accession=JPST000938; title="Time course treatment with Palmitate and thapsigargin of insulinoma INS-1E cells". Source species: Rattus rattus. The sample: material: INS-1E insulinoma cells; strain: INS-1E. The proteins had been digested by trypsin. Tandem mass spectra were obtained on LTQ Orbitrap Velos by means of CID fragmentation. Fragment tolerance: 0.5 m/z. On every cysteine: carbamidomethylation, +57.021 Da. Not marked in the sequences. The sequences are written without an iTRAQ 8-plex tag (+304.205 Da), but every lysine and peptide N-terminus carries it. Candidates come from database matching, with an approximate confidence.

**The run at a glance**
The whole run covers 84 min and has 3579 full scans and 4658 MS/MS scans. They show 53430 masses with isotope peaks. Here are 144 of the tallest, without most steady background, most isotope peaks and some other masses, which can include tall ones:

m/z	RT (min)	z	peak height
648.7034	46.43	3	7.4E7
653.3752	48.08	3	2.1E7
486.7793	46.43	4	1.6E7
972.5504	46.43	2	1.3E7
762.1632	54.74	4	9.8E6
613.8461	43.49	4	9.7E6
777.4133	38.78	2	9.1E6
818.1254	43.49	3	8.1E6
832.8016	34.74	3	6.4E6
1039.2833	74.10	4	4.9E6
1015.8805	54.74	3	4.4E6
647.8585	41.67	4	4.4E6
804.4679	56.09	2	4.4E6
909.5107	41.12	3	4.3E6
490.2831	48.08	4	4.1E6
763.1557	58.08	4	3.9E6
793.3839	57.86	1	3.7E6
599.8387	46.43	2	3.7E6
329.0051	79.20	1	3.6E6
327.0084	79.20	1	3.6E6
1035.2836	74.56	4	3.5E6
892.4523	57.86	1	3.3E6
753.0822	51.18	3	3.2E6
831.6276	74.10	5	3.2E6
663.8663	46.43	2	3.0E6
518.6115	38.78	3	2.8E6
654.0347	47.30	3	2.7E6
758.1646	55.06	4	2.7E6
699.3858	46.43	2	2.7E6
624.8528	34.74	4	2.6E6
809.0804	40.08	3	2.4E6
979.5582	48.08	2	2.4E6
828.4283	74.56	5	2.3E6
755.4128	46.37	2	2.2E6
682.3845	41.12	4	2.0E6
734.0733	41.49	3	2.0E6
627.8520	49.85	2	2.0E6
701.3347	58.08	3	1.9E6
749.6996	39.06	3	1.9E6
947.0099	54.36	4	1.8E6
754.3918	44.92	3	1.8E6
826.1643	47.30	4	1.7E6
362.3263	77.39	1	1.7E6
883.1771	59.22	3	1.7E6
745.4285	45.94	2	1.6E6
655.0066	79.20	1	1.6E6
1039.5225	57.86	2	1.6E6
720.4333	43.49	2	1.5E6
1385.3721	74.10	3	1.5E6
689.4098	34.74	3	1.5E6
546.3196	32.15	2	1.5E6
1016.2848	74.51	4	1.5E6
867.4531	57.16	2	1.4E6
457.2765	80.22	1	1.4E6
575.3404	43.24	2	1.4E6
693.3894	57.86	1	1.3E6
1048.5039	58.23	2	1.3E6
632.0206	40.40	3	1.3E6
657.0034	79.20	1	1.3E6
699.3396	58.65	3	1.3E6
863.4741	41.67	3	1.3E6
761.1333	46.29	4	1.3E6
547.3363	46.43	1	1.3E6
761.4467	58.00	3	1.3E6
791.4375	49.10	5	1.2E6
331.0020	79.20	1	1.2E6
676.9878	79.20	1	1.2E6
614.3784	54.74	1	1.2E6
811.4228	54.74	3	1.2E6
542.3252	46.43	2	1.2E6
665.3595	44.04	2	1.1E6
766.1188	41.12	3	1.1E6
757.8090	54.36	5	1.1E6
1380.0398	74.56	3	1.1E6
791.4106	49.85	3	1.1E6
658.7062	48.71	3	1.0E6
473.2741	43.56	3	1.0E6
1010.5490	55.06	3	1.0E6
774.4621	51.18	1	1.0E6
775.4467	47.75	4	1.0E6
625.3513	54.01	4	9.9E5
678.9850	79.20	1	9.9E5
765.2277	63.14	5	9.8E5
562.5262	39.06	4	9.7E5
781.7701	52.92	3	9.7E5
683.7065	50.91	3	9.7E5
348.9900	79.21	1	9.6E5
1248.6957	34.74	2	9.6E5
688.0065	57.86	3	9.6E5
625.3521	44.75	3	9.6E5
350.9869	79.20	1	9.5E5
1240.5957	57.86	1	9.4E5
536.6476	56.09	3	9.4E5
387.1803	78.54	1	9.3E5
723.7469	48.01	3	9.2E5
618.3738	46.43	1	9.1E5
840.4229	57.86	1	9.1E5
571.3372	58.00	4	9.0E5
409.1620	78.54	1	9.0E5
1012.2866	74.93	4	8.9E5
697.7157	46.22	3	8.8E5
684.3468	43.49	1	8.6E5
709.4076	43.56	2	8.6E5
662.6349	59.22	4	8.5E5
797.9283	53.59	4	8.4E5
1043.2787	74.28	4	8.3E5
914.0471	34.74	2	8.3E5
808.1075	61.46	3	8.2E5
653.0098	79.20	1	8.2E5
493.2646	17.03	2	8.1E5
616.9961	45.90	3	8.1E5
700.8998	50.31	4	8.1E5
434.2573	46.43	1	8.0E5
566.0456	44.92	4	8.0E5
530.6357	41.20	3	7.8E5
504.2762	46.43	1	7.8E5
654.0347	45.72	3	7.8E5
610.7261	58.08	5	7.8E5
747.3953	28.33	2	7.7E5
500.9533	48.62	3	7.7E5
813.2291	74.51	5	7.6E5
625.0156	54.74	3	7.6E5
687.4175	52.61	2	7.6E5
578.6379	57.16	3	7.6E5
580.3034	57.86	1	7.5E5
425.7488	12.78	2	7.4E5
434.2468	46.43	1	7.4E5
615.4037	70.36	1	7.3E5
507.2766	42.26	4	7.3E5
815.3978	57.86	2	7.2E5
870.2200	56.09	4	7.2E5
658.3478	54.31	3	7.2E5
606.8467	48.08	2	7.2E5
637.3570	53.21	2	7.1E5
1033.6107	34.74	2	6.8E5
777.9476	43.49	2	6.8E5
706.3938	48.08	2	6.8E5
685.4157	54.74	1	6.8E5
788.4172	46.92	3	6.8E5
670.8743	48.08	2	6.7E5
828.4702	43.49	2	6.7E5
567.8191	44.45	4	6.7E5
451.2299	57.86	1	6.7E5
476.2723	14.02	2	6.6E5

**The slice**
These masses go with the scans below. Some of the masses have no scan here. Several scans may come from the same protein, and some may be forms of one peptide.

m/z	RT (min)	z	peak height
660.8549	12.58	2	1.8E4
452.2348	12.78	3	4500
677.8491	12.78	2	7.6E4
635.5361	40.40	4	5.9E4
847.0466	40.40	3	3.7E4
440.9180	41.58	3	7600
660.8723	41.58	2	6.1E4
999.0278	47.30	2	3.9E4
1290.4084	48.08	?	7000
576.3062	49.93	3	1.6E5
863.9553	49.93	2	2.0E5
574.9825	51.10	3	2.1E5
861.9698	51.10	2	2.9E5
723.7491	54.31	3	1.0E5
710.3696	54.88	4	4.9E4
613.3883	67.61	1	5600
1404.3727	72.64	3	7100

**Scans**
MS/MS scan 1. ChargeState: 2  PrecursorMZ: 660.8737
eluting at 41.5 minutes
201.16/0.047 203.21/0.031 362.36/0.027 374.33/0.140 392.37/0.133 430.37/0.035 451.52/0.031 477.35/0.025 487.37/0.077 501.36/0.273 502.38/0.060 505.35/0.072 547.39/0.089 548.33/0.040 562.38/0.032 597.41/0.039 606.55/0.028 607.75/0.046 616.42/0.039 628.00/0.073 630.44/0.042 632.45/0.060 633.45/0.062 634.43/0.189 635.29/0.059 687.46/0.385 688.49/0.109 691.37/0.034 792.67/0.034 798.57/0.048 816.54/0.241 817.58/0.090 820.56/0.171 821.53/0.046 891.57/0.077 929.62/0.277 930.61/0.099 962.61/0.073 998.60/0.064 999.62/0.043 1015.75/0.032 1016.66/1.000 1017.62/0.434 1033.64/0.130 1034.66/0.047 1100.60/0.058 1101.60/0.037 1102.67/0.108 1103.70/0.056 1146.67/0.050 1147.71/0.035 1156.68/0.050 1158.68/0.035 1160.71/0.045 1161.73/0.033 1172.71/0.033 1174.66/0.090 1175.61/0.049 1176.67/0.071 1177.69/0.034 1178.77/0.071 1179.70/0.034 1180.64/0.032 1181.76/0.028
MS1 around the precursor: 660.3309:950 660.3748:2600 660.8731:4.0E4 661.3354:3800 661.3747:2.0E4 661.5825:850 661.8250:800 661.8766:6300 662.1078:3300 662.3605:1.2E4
Ion assignments:
- b1, 392.37
- y4, 430.37
- a2, 477.35
- b2-H2O, 487.37
- y5, 501.36
- y5 isotope, 502.38
- b2, 505.35
- a3, 606.55
- b3-H2O, 616.42
- y6, 630.44
- b3, 634.43
- b3 isotope, 635.29
- y7, 687.46
- y7 isotope, 688.49
- b4, 691.37
- y8-H2O, 798.57
- y8, 816.54
- y8 isotope, 817.58
- b5, 820.56
- b5 isotope, 821.53
- b6, 891.57
- y9, 929.62
- y9 isotope, 930.61
- b7, 962.61
- b8-NH3, 1016.66
- b8-NH3 isotope, 1017.62
- b8, 1033.64
- b8 isotope, 1034.66
- b9, 1146.67
- b9 isotope, 1147.71
Best candidate: SLEGEAAALR, 99%
Protein: a variant or close relative of Alpha-internexin (Ina, P23565, Rattus norvegicus)

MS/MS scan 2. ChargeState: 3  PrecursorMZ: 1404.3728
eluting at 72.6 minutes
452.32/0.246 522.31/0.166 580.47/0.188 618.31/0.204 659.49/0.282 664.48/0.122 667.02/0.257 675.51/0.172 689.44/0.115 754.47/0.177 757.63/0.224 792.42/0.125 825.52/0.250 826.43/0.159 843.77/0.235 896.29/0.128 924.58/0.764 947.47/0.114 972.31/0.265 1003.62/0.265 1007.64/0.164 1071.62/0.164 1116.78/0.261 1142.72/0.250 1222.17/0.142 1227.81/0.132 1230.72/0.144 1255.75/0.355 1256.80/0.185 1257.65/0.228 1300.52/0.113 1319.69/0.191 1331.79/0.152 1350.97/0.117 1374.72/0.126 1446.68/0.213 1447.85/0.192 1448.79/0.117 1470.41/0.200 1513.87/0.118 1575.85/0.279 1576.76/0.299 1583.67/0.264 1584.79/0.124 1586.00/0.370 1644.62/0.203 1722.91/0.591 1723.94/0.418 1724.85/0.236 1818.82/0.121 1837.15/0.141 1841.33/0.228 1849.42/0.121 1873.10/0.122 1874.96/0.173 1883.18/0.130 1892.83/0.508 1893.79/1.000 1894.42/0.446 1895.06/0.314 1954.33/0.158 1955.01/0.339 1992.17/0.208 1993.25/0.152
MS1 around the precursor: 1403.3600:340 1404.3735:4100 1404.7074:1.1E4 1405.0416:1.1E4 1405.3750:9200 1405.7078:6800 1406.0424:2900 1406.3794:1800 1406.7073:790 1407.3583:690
Ion assignments:
- b1, 452.32
- y2, 522.31
- b2, 580.47
- y3, 659.49
- b4, 754.47
- b12++, 792.42
- b5, 825.52
- b5 isotope, 826.43
- b6, 924.58
- y6, 1003.62
- b7, 1071.62
- y7, 1116.78
- b8, 1142.72
- y8, 1230.72
- b9, 1255.75
- b9 isotope, 1256.80
- y9, 1331.79
- y10, 1446.68
- y10 isotope, 1447.85
- y11, 1575.85
- y11 isotope, 1576.76
- y26++, 1644.62
- y12, 1722.91
- y12 isotope, 1723.94
- y14-H2O, 1874.96
- y15, 1992.17
- y15 isotope, 1993.25
Best candidate: FQSSAVM[Oxidation]ALQEACEAYLVGLFEDTNLCAIHAK, 98%
Protein: Histone H3.1 (Q6LED0, Rattus norvegicus)

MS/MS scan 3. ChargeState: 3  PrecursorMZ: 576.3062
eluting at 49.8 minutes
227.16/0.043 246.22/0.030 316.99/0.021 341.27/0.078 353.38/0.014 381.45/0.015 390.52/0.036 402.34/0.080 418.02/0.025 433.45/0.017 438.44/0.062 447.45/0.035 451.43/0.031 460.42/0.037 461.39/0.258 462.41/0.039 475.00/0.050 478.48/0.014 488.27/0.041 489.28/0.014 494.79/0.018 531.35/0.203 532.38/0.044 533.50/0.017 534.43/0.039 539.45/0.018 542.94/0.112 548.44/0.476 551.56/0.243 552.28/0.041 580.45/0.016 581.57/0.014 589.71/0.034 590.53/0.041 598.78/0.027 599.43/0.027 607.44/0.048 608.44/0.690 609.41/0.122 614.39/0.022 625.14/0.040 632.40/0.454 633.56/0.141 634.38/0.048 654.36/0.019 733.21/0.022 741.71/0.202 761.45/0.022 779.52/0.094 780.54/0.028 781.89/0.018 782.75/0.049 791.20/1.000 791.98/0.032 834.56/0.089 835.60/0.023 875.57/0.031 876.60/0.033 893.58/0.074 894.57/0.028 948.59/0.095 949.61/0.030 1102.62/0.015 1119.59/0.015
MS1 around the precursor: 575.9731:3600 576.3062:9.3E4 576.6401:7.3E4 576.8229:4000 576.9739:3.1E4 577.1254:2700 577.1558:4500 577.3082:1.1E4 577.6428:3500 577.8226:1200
Ion assignments:
- y2, 246.22
- y6++, 390.52
- y3, 402.34
- y7++, 447.45
- b2, 461.39
- b2 isotope, 462.41
- b6++, 475.00
- y4, 531.35
- y4 isotope, 532.38
- b7++, 548.44
- y9-H2O++, 551.56
- b3, 608.44
- b3 isotope, 609.41
- y5-H2O, 614.39
- y5, 632.40
- y5 isotope, 633.56
- b10++, 741.71
- y6-H2O, 761.45
- y6, 779.52
- y6 isotope, 780.54
- b11++, 791.20
- b5, 834.56
- b5 isotope, 835.60
- y7, 893.58
- y7 isotope, 894.57
- b6, 948.59
- b6 isotope, 949.61
- y9, 1119.59
Best candidate: GVFPENFTERVQ, 99%
Protein: Myc box-dependent-interacting protein 1 (Bin1, O08839, Rattus norvegicus)

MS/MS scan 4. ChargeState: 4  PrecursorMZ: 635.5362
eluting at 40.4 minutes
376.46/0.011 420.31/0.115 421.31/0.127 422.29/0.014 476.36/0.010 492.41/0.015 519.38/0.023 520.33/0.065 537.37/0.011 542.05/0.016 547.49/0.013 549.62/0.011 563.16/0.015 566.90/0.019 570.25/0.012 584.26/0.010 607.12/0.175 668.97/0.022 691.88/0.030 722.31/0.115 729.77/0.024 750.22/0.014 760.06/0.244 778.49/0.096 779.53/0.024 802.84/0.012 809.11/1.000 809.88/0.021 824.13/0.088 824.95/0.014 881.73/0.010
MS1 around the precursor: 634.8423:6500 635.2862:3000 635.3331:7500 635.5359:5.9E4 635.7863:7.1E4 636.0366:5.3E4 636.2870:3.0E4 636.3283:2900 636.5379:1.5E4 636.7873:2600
Ion assignments:
- b15+++, 668.97
- y18+++ or b16+++, 722.31
- b17+++, 760.06
- b5, 778.49
- b5 isotope, 779.53
- b18+++, 809.11
- y13-H2O++ or y13-NH3++, 824.13
Best candidate: AVSTDPPHHDHNDEFCLM[Oxidation]P, 90%
Protein: Protein BEX1-like (Bex1, A0A096MIT8, Rattus norvegicus)

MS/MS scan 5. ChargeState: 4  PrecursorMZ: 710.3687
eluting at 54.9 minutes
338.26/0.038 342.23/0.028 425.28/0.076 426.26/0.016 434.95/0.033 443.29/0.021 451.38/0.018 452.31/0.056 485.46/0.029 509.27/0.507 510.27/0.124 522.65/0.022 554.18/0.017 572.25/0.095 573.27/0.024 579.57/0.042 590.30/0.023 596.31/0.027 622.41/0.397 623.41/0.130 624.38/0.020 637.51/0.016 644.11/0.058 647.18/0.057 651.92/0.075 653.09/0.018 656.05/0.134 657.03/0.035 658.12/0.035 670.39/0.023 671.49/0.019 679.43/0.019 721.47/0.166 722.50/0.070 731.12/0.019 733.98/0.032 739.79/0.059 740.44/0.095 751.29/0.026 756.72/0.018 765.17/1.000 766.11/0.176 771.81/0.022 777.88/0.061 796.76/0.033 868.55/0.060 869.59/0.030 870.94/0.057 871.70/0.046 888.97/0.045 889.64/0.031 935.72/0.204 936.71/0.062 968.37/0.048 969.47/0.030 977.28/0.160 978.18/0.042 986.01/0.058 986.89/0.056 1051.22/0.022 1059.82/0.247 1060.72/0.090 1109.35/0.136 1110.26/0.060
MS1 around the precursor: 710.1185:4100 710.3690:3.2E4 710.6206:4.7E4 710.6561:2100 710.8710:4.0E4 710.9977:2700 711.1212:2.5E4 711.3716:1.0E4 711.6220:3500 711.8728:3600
Ion assignments:
- y2, 338.26
- y3, 452.31
- y4, 509.27
- y4 isotope, 510.27
- y5, 622.41
- y5 isotope, 623.41
- y11++, 656.05
- y6, 721.47
- y6 isotope, 722.50
- b7++, 765.17
- y7, 868.55
- b10++, 935.72
- b11-H2O++, 977.28
- b12++, 1059.82
- b13++, 1109.35
Best candidate: KCFIEEIPDETM[Oxidation]VIGNYR, 99%
Protein: Transmembrane emp24 domain-containing protein 9 (Tmed9, Q5I0E7, Rattus norvegicus)

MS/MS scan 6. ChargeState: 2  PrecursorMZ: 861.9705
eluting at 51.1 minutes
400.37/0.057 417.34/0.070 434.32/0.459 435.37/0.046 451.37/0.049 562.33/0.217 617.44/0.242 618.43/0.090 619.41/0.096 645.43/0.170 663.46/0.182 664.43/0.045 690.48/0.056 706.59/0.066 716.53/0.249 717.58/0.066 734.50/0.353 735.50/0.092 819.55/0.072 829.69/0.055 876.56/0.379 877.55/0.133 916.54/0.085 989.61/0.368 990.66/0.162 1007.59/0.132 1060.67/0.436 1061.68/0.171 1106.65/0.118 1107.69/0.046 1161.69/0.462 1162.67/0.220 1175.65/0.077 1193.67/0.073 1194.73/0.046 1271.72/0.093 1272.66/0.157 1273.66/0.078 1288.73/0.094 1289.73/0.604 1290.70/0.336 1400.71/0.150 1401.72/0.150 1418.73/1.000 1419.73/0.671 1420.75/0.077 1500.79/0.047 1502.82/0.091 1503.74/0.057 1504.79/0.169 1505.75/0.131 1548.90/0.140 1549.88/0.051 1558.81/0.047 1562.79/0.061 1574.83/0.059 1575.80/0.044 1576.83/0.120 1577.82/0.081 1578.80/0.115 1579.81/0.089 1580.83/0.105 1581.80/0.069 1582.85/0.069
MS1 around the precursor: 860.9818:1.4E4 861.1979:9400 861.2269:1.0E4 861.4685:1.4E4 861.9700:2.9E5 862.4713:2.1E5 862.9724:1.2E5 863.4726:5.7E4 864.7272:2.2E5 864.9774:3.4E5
Ion assignments:
- y3-NH3, 400.37
- y3, 417.34
- b1, 434.32
- b1 isotope, 435.37
- b2, 562.33
- y5, 617.44
- y5 isotope, 618.43
- b3-H2O, 645.43
- b3, 663.46
- b3 isotope, 664.43
- a4, 706.59
- y6, 716.53
- b4, 734.50
- b4 isotope, 735.50
- a5, 819.55
- b5-H2O, 829.69
- y7, 876.56
- y7 isotope, 877.55
- y8, 989.61
- y8 isotope, 990.66
- b6, 1007.59
- y9, 1060.67
- y9 isotope, 1061.68
- b7, 1106.65
- b7 isotope, 1107.69
- y10, 1161.69
- y10 isotope, 1162.67
- b8-H2O, 1175.65
- b8, 1193.67
- b8 isotope, 1194.73
- y11-H2O, 1271.72
- y11-NH3, 1272.66
- y11-NH3 isotope, 1273.66
- b9-H2O, 1288.73
- y11, 1289.73
- y11 isotope, 1290.70
- b11, 1548.90
- b11 isotope, 1549.88
Best candidate: EQTALCVSILER, 99%
Protein: 26S proteasome non-ATPase regulatory subunit 5 (Psmd5, G3V8G2, Rattus norvegicus)

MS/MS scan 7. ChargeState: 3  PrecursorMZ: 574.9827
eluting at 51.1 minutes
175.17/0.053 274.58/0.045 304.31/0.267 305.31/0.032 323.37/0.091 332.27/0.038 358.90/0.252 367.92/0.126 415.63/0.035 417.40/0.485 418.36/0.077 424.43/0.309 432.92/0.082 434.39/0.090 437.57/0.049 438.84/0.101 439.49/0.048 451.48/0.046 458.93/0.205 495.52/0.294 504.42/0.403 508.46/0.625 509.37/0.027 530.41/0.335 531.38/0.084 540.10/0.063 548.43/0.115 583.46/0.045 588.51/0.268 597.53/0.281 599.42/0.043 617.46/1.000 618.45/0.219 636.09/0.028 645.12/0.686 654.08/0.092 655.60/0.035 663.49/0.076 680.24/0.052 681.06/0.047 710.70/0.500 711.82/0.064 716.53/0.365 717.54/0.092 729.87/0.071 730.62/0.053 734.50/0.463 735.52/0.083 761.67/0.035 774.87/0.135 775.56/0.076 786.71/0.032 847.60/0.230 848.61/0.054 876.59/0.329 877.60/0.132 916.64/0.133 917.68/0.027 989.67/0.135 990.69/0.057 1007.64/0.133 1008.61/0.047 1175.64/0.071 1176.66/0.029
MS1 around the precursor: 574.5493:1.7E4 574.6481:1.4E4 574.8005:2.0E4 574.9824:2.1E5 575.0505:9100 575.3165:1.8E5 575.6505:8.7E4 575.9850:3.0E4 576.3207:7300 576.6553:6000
Same neutral mass as scan 6, in a different charge state and at about the same time. Recurring here: that scan's b3, b4, b6, y3, y5, y6, y7 and y8.
Ion assignments:
- y1, 175.17
- y2, 304.31
- y6++, 358.90
- b4++, 367.92
- y3, 417.40
- y3 isotope, 418.36
- b5++, 424.43
- b1, 434.39
- y7++, 438.84
- y8++ or b6-H2O++, 495.52
- b6++, 504.42
- y4, 530.41
- y4 isotope, 531.38
- b8-H2O++, 588.51
- b8++, 597.53
- y5-H2O, 599.42
- y5, 617.46
- y5 isotope, 618.45
- b9-H2O++ or y11++, 645.12
- b9++, 654.08
- b3, 663.49
- b10++, 710.70
- y6, 716.53
- y6 isotope, 717.54
- b4, 734.50
- b4 isotope, 735.52
- b11++, 774.87
- b5, 847.60
- b5 isotope, 848.61
- y7, 876.59
- y7 isotope, 877.60
- y8, 989.67
- y8 isotope, 990.69
- b6, 1007.64
- b6 isotope, 1008.61
- b8-H2O, 1175.64
Best candidate: EQTALCVSILER, 99%
Protein: 26S proteasome non-ATPase regulatory subunit 5 (Psmd5, G3V8G2, Rattus norvegicus)

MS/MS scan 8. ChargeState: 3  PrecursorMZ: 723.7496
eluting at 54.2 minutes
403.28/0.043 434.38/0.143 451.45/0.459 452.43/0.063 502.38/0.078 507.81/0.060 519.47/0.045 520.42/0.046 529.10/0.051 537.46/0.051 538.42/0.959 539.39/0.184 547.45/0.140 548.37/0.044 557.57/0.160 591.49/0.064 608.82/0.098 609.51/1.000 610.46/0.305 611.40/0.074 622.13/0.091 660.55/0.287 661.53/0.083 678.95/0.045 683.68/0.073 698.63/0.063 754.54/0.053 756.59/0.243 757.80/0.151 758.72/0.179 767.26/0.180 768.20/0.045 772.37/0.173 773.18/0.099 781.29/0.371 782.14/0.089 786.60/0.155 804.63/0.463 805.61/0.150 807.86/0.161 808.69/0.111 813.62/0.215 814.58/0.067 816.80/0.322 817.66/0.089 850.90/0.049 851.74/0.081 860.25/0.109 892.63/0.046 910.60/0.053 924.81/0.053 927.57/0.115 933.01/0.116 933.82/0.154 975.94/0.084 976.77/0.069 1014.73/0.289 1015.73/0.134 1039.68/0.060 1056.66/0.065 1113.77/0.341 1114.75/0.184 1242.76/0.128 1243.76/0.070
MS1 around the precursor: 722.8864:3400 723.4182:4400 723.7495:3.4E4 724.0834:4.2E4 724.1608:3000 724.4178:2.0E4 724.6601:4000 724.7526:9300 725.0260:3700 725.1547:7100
Ion assignments:
- b1, 434.38
- y1, 451.45
- y1 isotope, 452.43
- a2, 519.47
- y7++, 529.10
- y2, 538.42
- y2 isotope, 539.39
- b2, 547.45
- b2 isotope, 548.37
- b8++, 557.57
- y3-H2O, 591.49
- y3, 609.51
- y3 isotope, 610.46
- b9++, 622.13
- b3, 660.55
- b3 isotope, 661.53
- b10++, 678.95
- y10++, 683.68
- b11-H2O++, 698.63
- y4, 756.59
- b12++, 781.29
- b5-H2O, 786.60
- b5, 804.63
- b5 isotope, 805.61
- y5, 813.62
- y5 isotope, 814.58
- b13++, 816.80
- b14++, 860.25
- y6-NH3, 910.60
- y6, 927.57
- b7, 1014.73
- b7 isotope, 1015.73
- y7-NH3, 1039.68
- y7, 1056.66
- b8, 1113.77
- b8 isotope, 1114.75
- b9, 1242.76
- b9 isotope, 1243.76
Best candidate: ELLGSPLVENGFASK, 99%
Protein: E3 SUMO-protein ligase RanBP2 (Ranbp2, A0A8I5YC36, Rattus norvegicus)

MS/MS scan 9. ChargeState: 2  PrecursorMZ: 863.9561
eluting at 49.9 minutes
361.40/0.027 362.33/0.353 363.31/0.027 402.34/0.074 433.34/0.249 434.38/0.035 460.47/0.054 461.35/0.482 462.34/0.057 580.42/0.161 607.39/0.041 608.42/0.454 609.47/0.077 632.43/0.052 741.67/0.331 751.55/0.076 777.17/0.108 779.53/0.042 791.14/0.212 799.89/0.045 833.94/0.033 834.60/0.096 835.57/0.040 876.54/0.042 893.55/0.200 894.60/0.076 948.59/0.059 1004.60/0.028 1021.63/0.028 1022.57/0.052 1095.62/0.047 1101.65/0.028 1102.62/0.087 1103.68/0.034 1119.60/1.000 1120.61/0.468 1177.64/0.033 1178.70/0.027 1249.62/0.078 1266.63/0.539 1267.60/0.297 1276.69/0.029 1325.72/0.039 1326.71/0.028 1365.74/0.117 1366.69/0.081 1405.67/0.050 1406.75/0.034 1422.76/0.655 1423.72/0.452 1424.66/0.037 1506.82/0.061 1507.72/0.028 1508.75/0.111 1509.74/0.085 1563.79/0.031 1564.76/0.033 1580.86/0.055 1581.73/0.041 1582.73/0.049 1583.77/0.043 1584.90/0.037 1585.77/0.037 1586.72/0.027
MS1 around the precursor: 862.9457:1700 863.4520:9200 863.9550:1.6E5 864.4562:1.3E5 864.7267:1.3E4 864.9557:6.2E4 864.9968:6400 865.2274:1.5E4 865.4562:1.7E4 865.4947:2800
The same neutral mass as scan 3, in a different charge state and at about the same time. The peaks in common include scan 3's b6, b10++, b11++, y3, y5, y6, y7 and y9.
Ion assignments:
- b1, 362.33
- b1 isotope, 363.31
- y3, 402.34
- a2, 433.34
- b2, 461.35
- b2 isotope, 462.34
- a3, 580.42
- b3, 608.42
- b3 isotope, 609.47
- y5, 632.43
- b10++, 741.67
- y6, 779.53
- b11++, 791.14
- b5, 834.60
- b5 isotope, 835.57
- y7-NH3, 876.54
- y7, 893.55
- y7 isotope, 894.60
- b6, 948.59
- y8-H2O, 1004.60
- y8, 1022.57
- b7, 1095.62
- y9-H2O, 1101.65
- y9-NH3, 1102.62
- y9-NH3 isotope, 1103.68
- y9, 1119.60
- y9 isotope, 1120.61
- y10-NH3, 1249.62
- y10, 1266.63
- y10 isotope, 1267.60
- b9, 1325.72
- b9 isotope, 1326.71
- y11, 1365.74
- y11 isotope, 1366.69
- b11-NH3, 1563.79
- b11-NH3 isotope, 1564.76
- b11, 1580.86
- b11 isotope, 1581.73
Best candidate: GVFPENFTERVQ, 99%
Protein: Myc box-dependent-interacting protein 1 (Bin1, O08839, Rattus norvegicus)

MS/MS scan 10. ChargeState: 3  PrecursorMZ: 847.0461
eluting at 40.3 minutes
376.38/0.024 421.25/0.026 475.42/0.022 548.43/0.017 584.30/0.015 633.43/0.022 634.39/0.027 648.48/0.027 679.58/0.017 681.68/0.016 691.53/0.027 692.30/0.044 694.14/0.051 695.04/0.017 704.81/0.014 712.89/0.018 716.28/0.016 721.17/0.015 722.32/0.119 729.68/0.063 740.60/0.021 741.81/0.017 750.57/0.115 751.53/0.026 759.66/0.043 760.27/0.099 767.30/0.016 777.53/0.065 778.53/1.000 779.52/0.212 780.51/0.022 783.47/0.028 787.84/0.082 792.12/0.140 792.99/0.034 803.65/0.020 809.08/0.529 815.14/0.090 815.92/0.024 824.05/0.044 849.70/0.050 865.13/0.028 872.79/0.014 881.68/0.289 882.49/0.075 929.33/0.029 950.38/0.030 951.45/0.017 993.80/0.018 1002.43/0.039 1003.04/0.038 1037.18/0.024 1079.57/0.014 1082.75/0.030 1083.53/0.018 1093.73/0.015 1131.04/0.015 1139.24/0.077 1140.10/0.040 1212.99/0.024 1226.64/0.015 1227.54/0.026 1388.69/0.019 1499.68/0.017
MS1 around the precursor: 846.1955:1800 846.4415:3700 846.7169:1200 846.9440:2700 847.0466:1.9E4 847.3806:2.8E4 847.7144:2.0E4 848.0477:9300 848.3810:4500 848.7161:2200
Ion assignments:
- b2, 475.42
- b16+++ or y18+++, 722.32
- b5-H2O, 760.27
- b5, 778.53
- b5 isotope, 779.52
- b18+++, 809.08
- y14++, 881.68
- b15++, 1002.43
- b17++, 1139.24
Best candidate: AVSTDPPHHDHNDEFCLM[Oxidation]P, 99%
Protein: Protein BEX1-like (Bex1, A0A096MIT8, Rattus norvegicus)

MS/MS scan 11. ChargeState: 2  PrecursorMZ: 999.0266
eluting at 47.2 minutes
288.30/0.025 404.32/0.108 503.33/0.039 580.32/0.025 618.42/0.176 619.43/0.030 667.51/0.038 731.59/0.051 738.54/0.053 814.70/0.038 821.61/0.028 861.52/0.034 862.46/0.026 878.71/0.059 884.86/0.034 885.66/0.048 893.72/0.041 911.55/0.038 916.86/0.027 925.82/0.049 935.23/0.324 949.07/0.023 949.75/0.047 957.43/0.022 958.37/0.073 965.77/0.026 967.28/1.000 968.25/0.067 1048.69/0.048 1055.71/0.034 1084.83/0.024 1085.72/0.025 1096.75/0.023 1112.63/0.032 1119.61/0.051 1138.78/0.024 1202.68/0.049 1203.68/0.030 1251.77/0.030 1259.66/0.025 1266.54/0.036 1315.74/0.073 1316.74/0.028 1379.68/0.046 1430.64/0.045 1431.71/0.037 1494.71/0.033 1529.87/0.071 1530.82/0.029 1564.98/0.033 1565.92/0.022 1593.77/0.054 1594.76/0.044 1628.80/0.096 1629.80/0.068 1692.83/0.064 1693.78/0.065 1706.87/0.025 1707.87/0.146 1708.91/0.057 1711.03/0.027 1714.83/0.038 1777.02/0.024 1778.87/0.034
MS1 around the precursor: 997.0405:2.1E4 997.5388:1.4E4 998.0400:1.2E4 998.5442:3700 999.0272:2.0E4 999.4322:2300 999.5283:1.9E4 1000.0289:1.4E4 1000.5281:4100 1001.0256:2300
Ion assignments:
- b1, 404.32
- b2, 503.33
- y2, 580.32
- b3, 618.42
- b3 isotope, 619.43
- y3, 667.51
- b4, 731.59
- y4, 738.54
- b5, 878.71
- y5, 885.66
- b6, 949.75
- y6, 1048.69
- b7, 1112.63
- y7, 1119.61
- b8, 1259.66
- y9, 1379.68
- y10, 1494.71
- y11, 1593.77
- y11 isotope, 1594.76
Best candidate: VVDLM[Oxidation]AYM[Oxidation]ASKE, 99%
Protein: Glyceraldehyde-3-phosphate dehydrogenase (Gapdh, P04797, Rattus norvegicus)

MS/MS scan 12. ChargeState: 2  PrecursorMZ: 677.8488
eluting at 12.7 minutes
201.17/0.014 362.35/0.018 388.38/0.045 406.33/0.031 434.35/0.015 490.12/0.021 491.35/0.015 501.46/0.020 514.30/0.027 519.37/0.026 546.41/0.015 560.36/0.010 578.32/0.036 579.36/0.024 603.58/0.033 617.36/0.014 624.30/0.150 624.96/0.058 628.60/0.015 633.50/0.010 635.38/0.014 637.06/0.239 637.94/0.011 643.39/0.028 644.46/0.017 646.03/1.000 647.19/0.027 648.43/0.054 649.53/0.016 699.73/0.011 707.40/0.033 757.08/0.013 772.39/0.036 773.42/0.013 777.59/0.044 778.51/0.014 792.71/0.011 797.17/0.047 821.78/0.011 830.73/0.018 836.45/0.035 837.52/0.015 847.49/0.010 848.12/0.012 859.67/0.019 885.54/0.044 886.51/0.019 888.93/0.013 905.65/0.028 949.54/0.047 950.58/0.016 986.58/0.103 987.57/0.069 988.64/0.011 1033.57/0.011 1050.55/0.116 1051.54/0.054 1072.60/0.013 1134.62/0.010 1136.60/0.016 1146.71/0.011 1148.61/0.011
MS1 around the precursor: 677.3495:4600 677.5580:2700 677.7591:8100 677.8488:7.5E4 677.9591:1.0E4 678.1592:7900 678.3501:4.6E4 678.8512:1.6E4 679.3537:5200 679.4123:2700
Ion assignments:
- b1, 406.33
- b2, 519.37
- y4, 578.32
- b3, 648.43
- b3 isotope, 649.53
- y5, 707.40
- b4, 777.59
- b4 isotope, 778.51
- y6, 836.45
- y6 isotope, 837.52
- b5, 905.65
- y7, 949.54
- y7 isotope, 950.58
Best candidate: TIEEQM[Oxidation]QR, 90%
Protein: Receptor-type tyrosine-protein phosphatase-like N (Ptprn, Q63259, Rattus norvegicus)

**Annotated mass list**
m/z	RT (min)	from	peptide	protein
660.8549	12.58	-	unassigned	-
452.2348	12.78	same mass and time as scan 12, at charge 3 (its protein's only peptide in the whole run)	TIEEQM[Oxidation]QR	Ptprn (rests on one peptide)
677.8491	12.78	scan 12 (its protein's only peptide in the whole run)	TIEEQM[Oxidation]QR	Ptprn (rests on one peptide)
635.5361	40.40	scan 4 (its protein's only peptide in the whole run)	AVSTDPPHHDHNDEFCLM[Oxidation]P	Bex1 (rests on one peptide)
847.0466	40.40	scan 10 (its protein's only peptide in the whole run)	AVSTDPPHHDHNDEFCLM[Oxidation]P	Bex1 (rests on one peptide)
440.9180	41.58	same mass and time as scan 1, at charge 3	SLEGEAAALR	a variant or close relative of Ina
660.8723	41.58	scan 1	SLEGEAAALR	a variant or close relative of Ina
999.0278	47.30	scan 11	VVDLM[Oxidation]AYM[Oxidation]ASKE	Gapdh
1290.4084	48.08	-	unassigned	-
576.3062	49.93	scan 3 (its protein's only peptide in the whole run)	GVFPENFTERVQ	Bin1 (rests on one peptide)
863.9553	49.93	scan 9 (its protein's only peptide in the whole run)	GVFPENFTERVQ	Bin1 (rests on one peptide)
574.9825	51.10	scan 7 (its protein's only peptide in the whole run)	EQTALCVSILER	Psmd5 (rests on one peptide)
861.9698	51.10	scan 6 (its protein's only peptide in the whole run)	EQTALCVSILER	Psmd5 (rests on one peptide)
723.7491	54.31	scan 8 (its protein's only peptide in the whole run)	ELLGSPLVENGFASK	Ranbp2 (rests on one peptide)
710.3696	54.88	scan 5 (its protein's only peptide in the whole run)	KCFIEEIPDETM[Oxidation]VIGNYR	Tmed9 (rests on one peptide)
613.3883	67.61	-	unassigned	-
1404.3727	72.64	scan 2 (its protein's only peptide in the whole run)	FQSSAVM[Oxidation]ALQEACEAYLVGLFEDTNLCAIHAK	Histone H3.1 (Q6LED0) (rests on one peptide)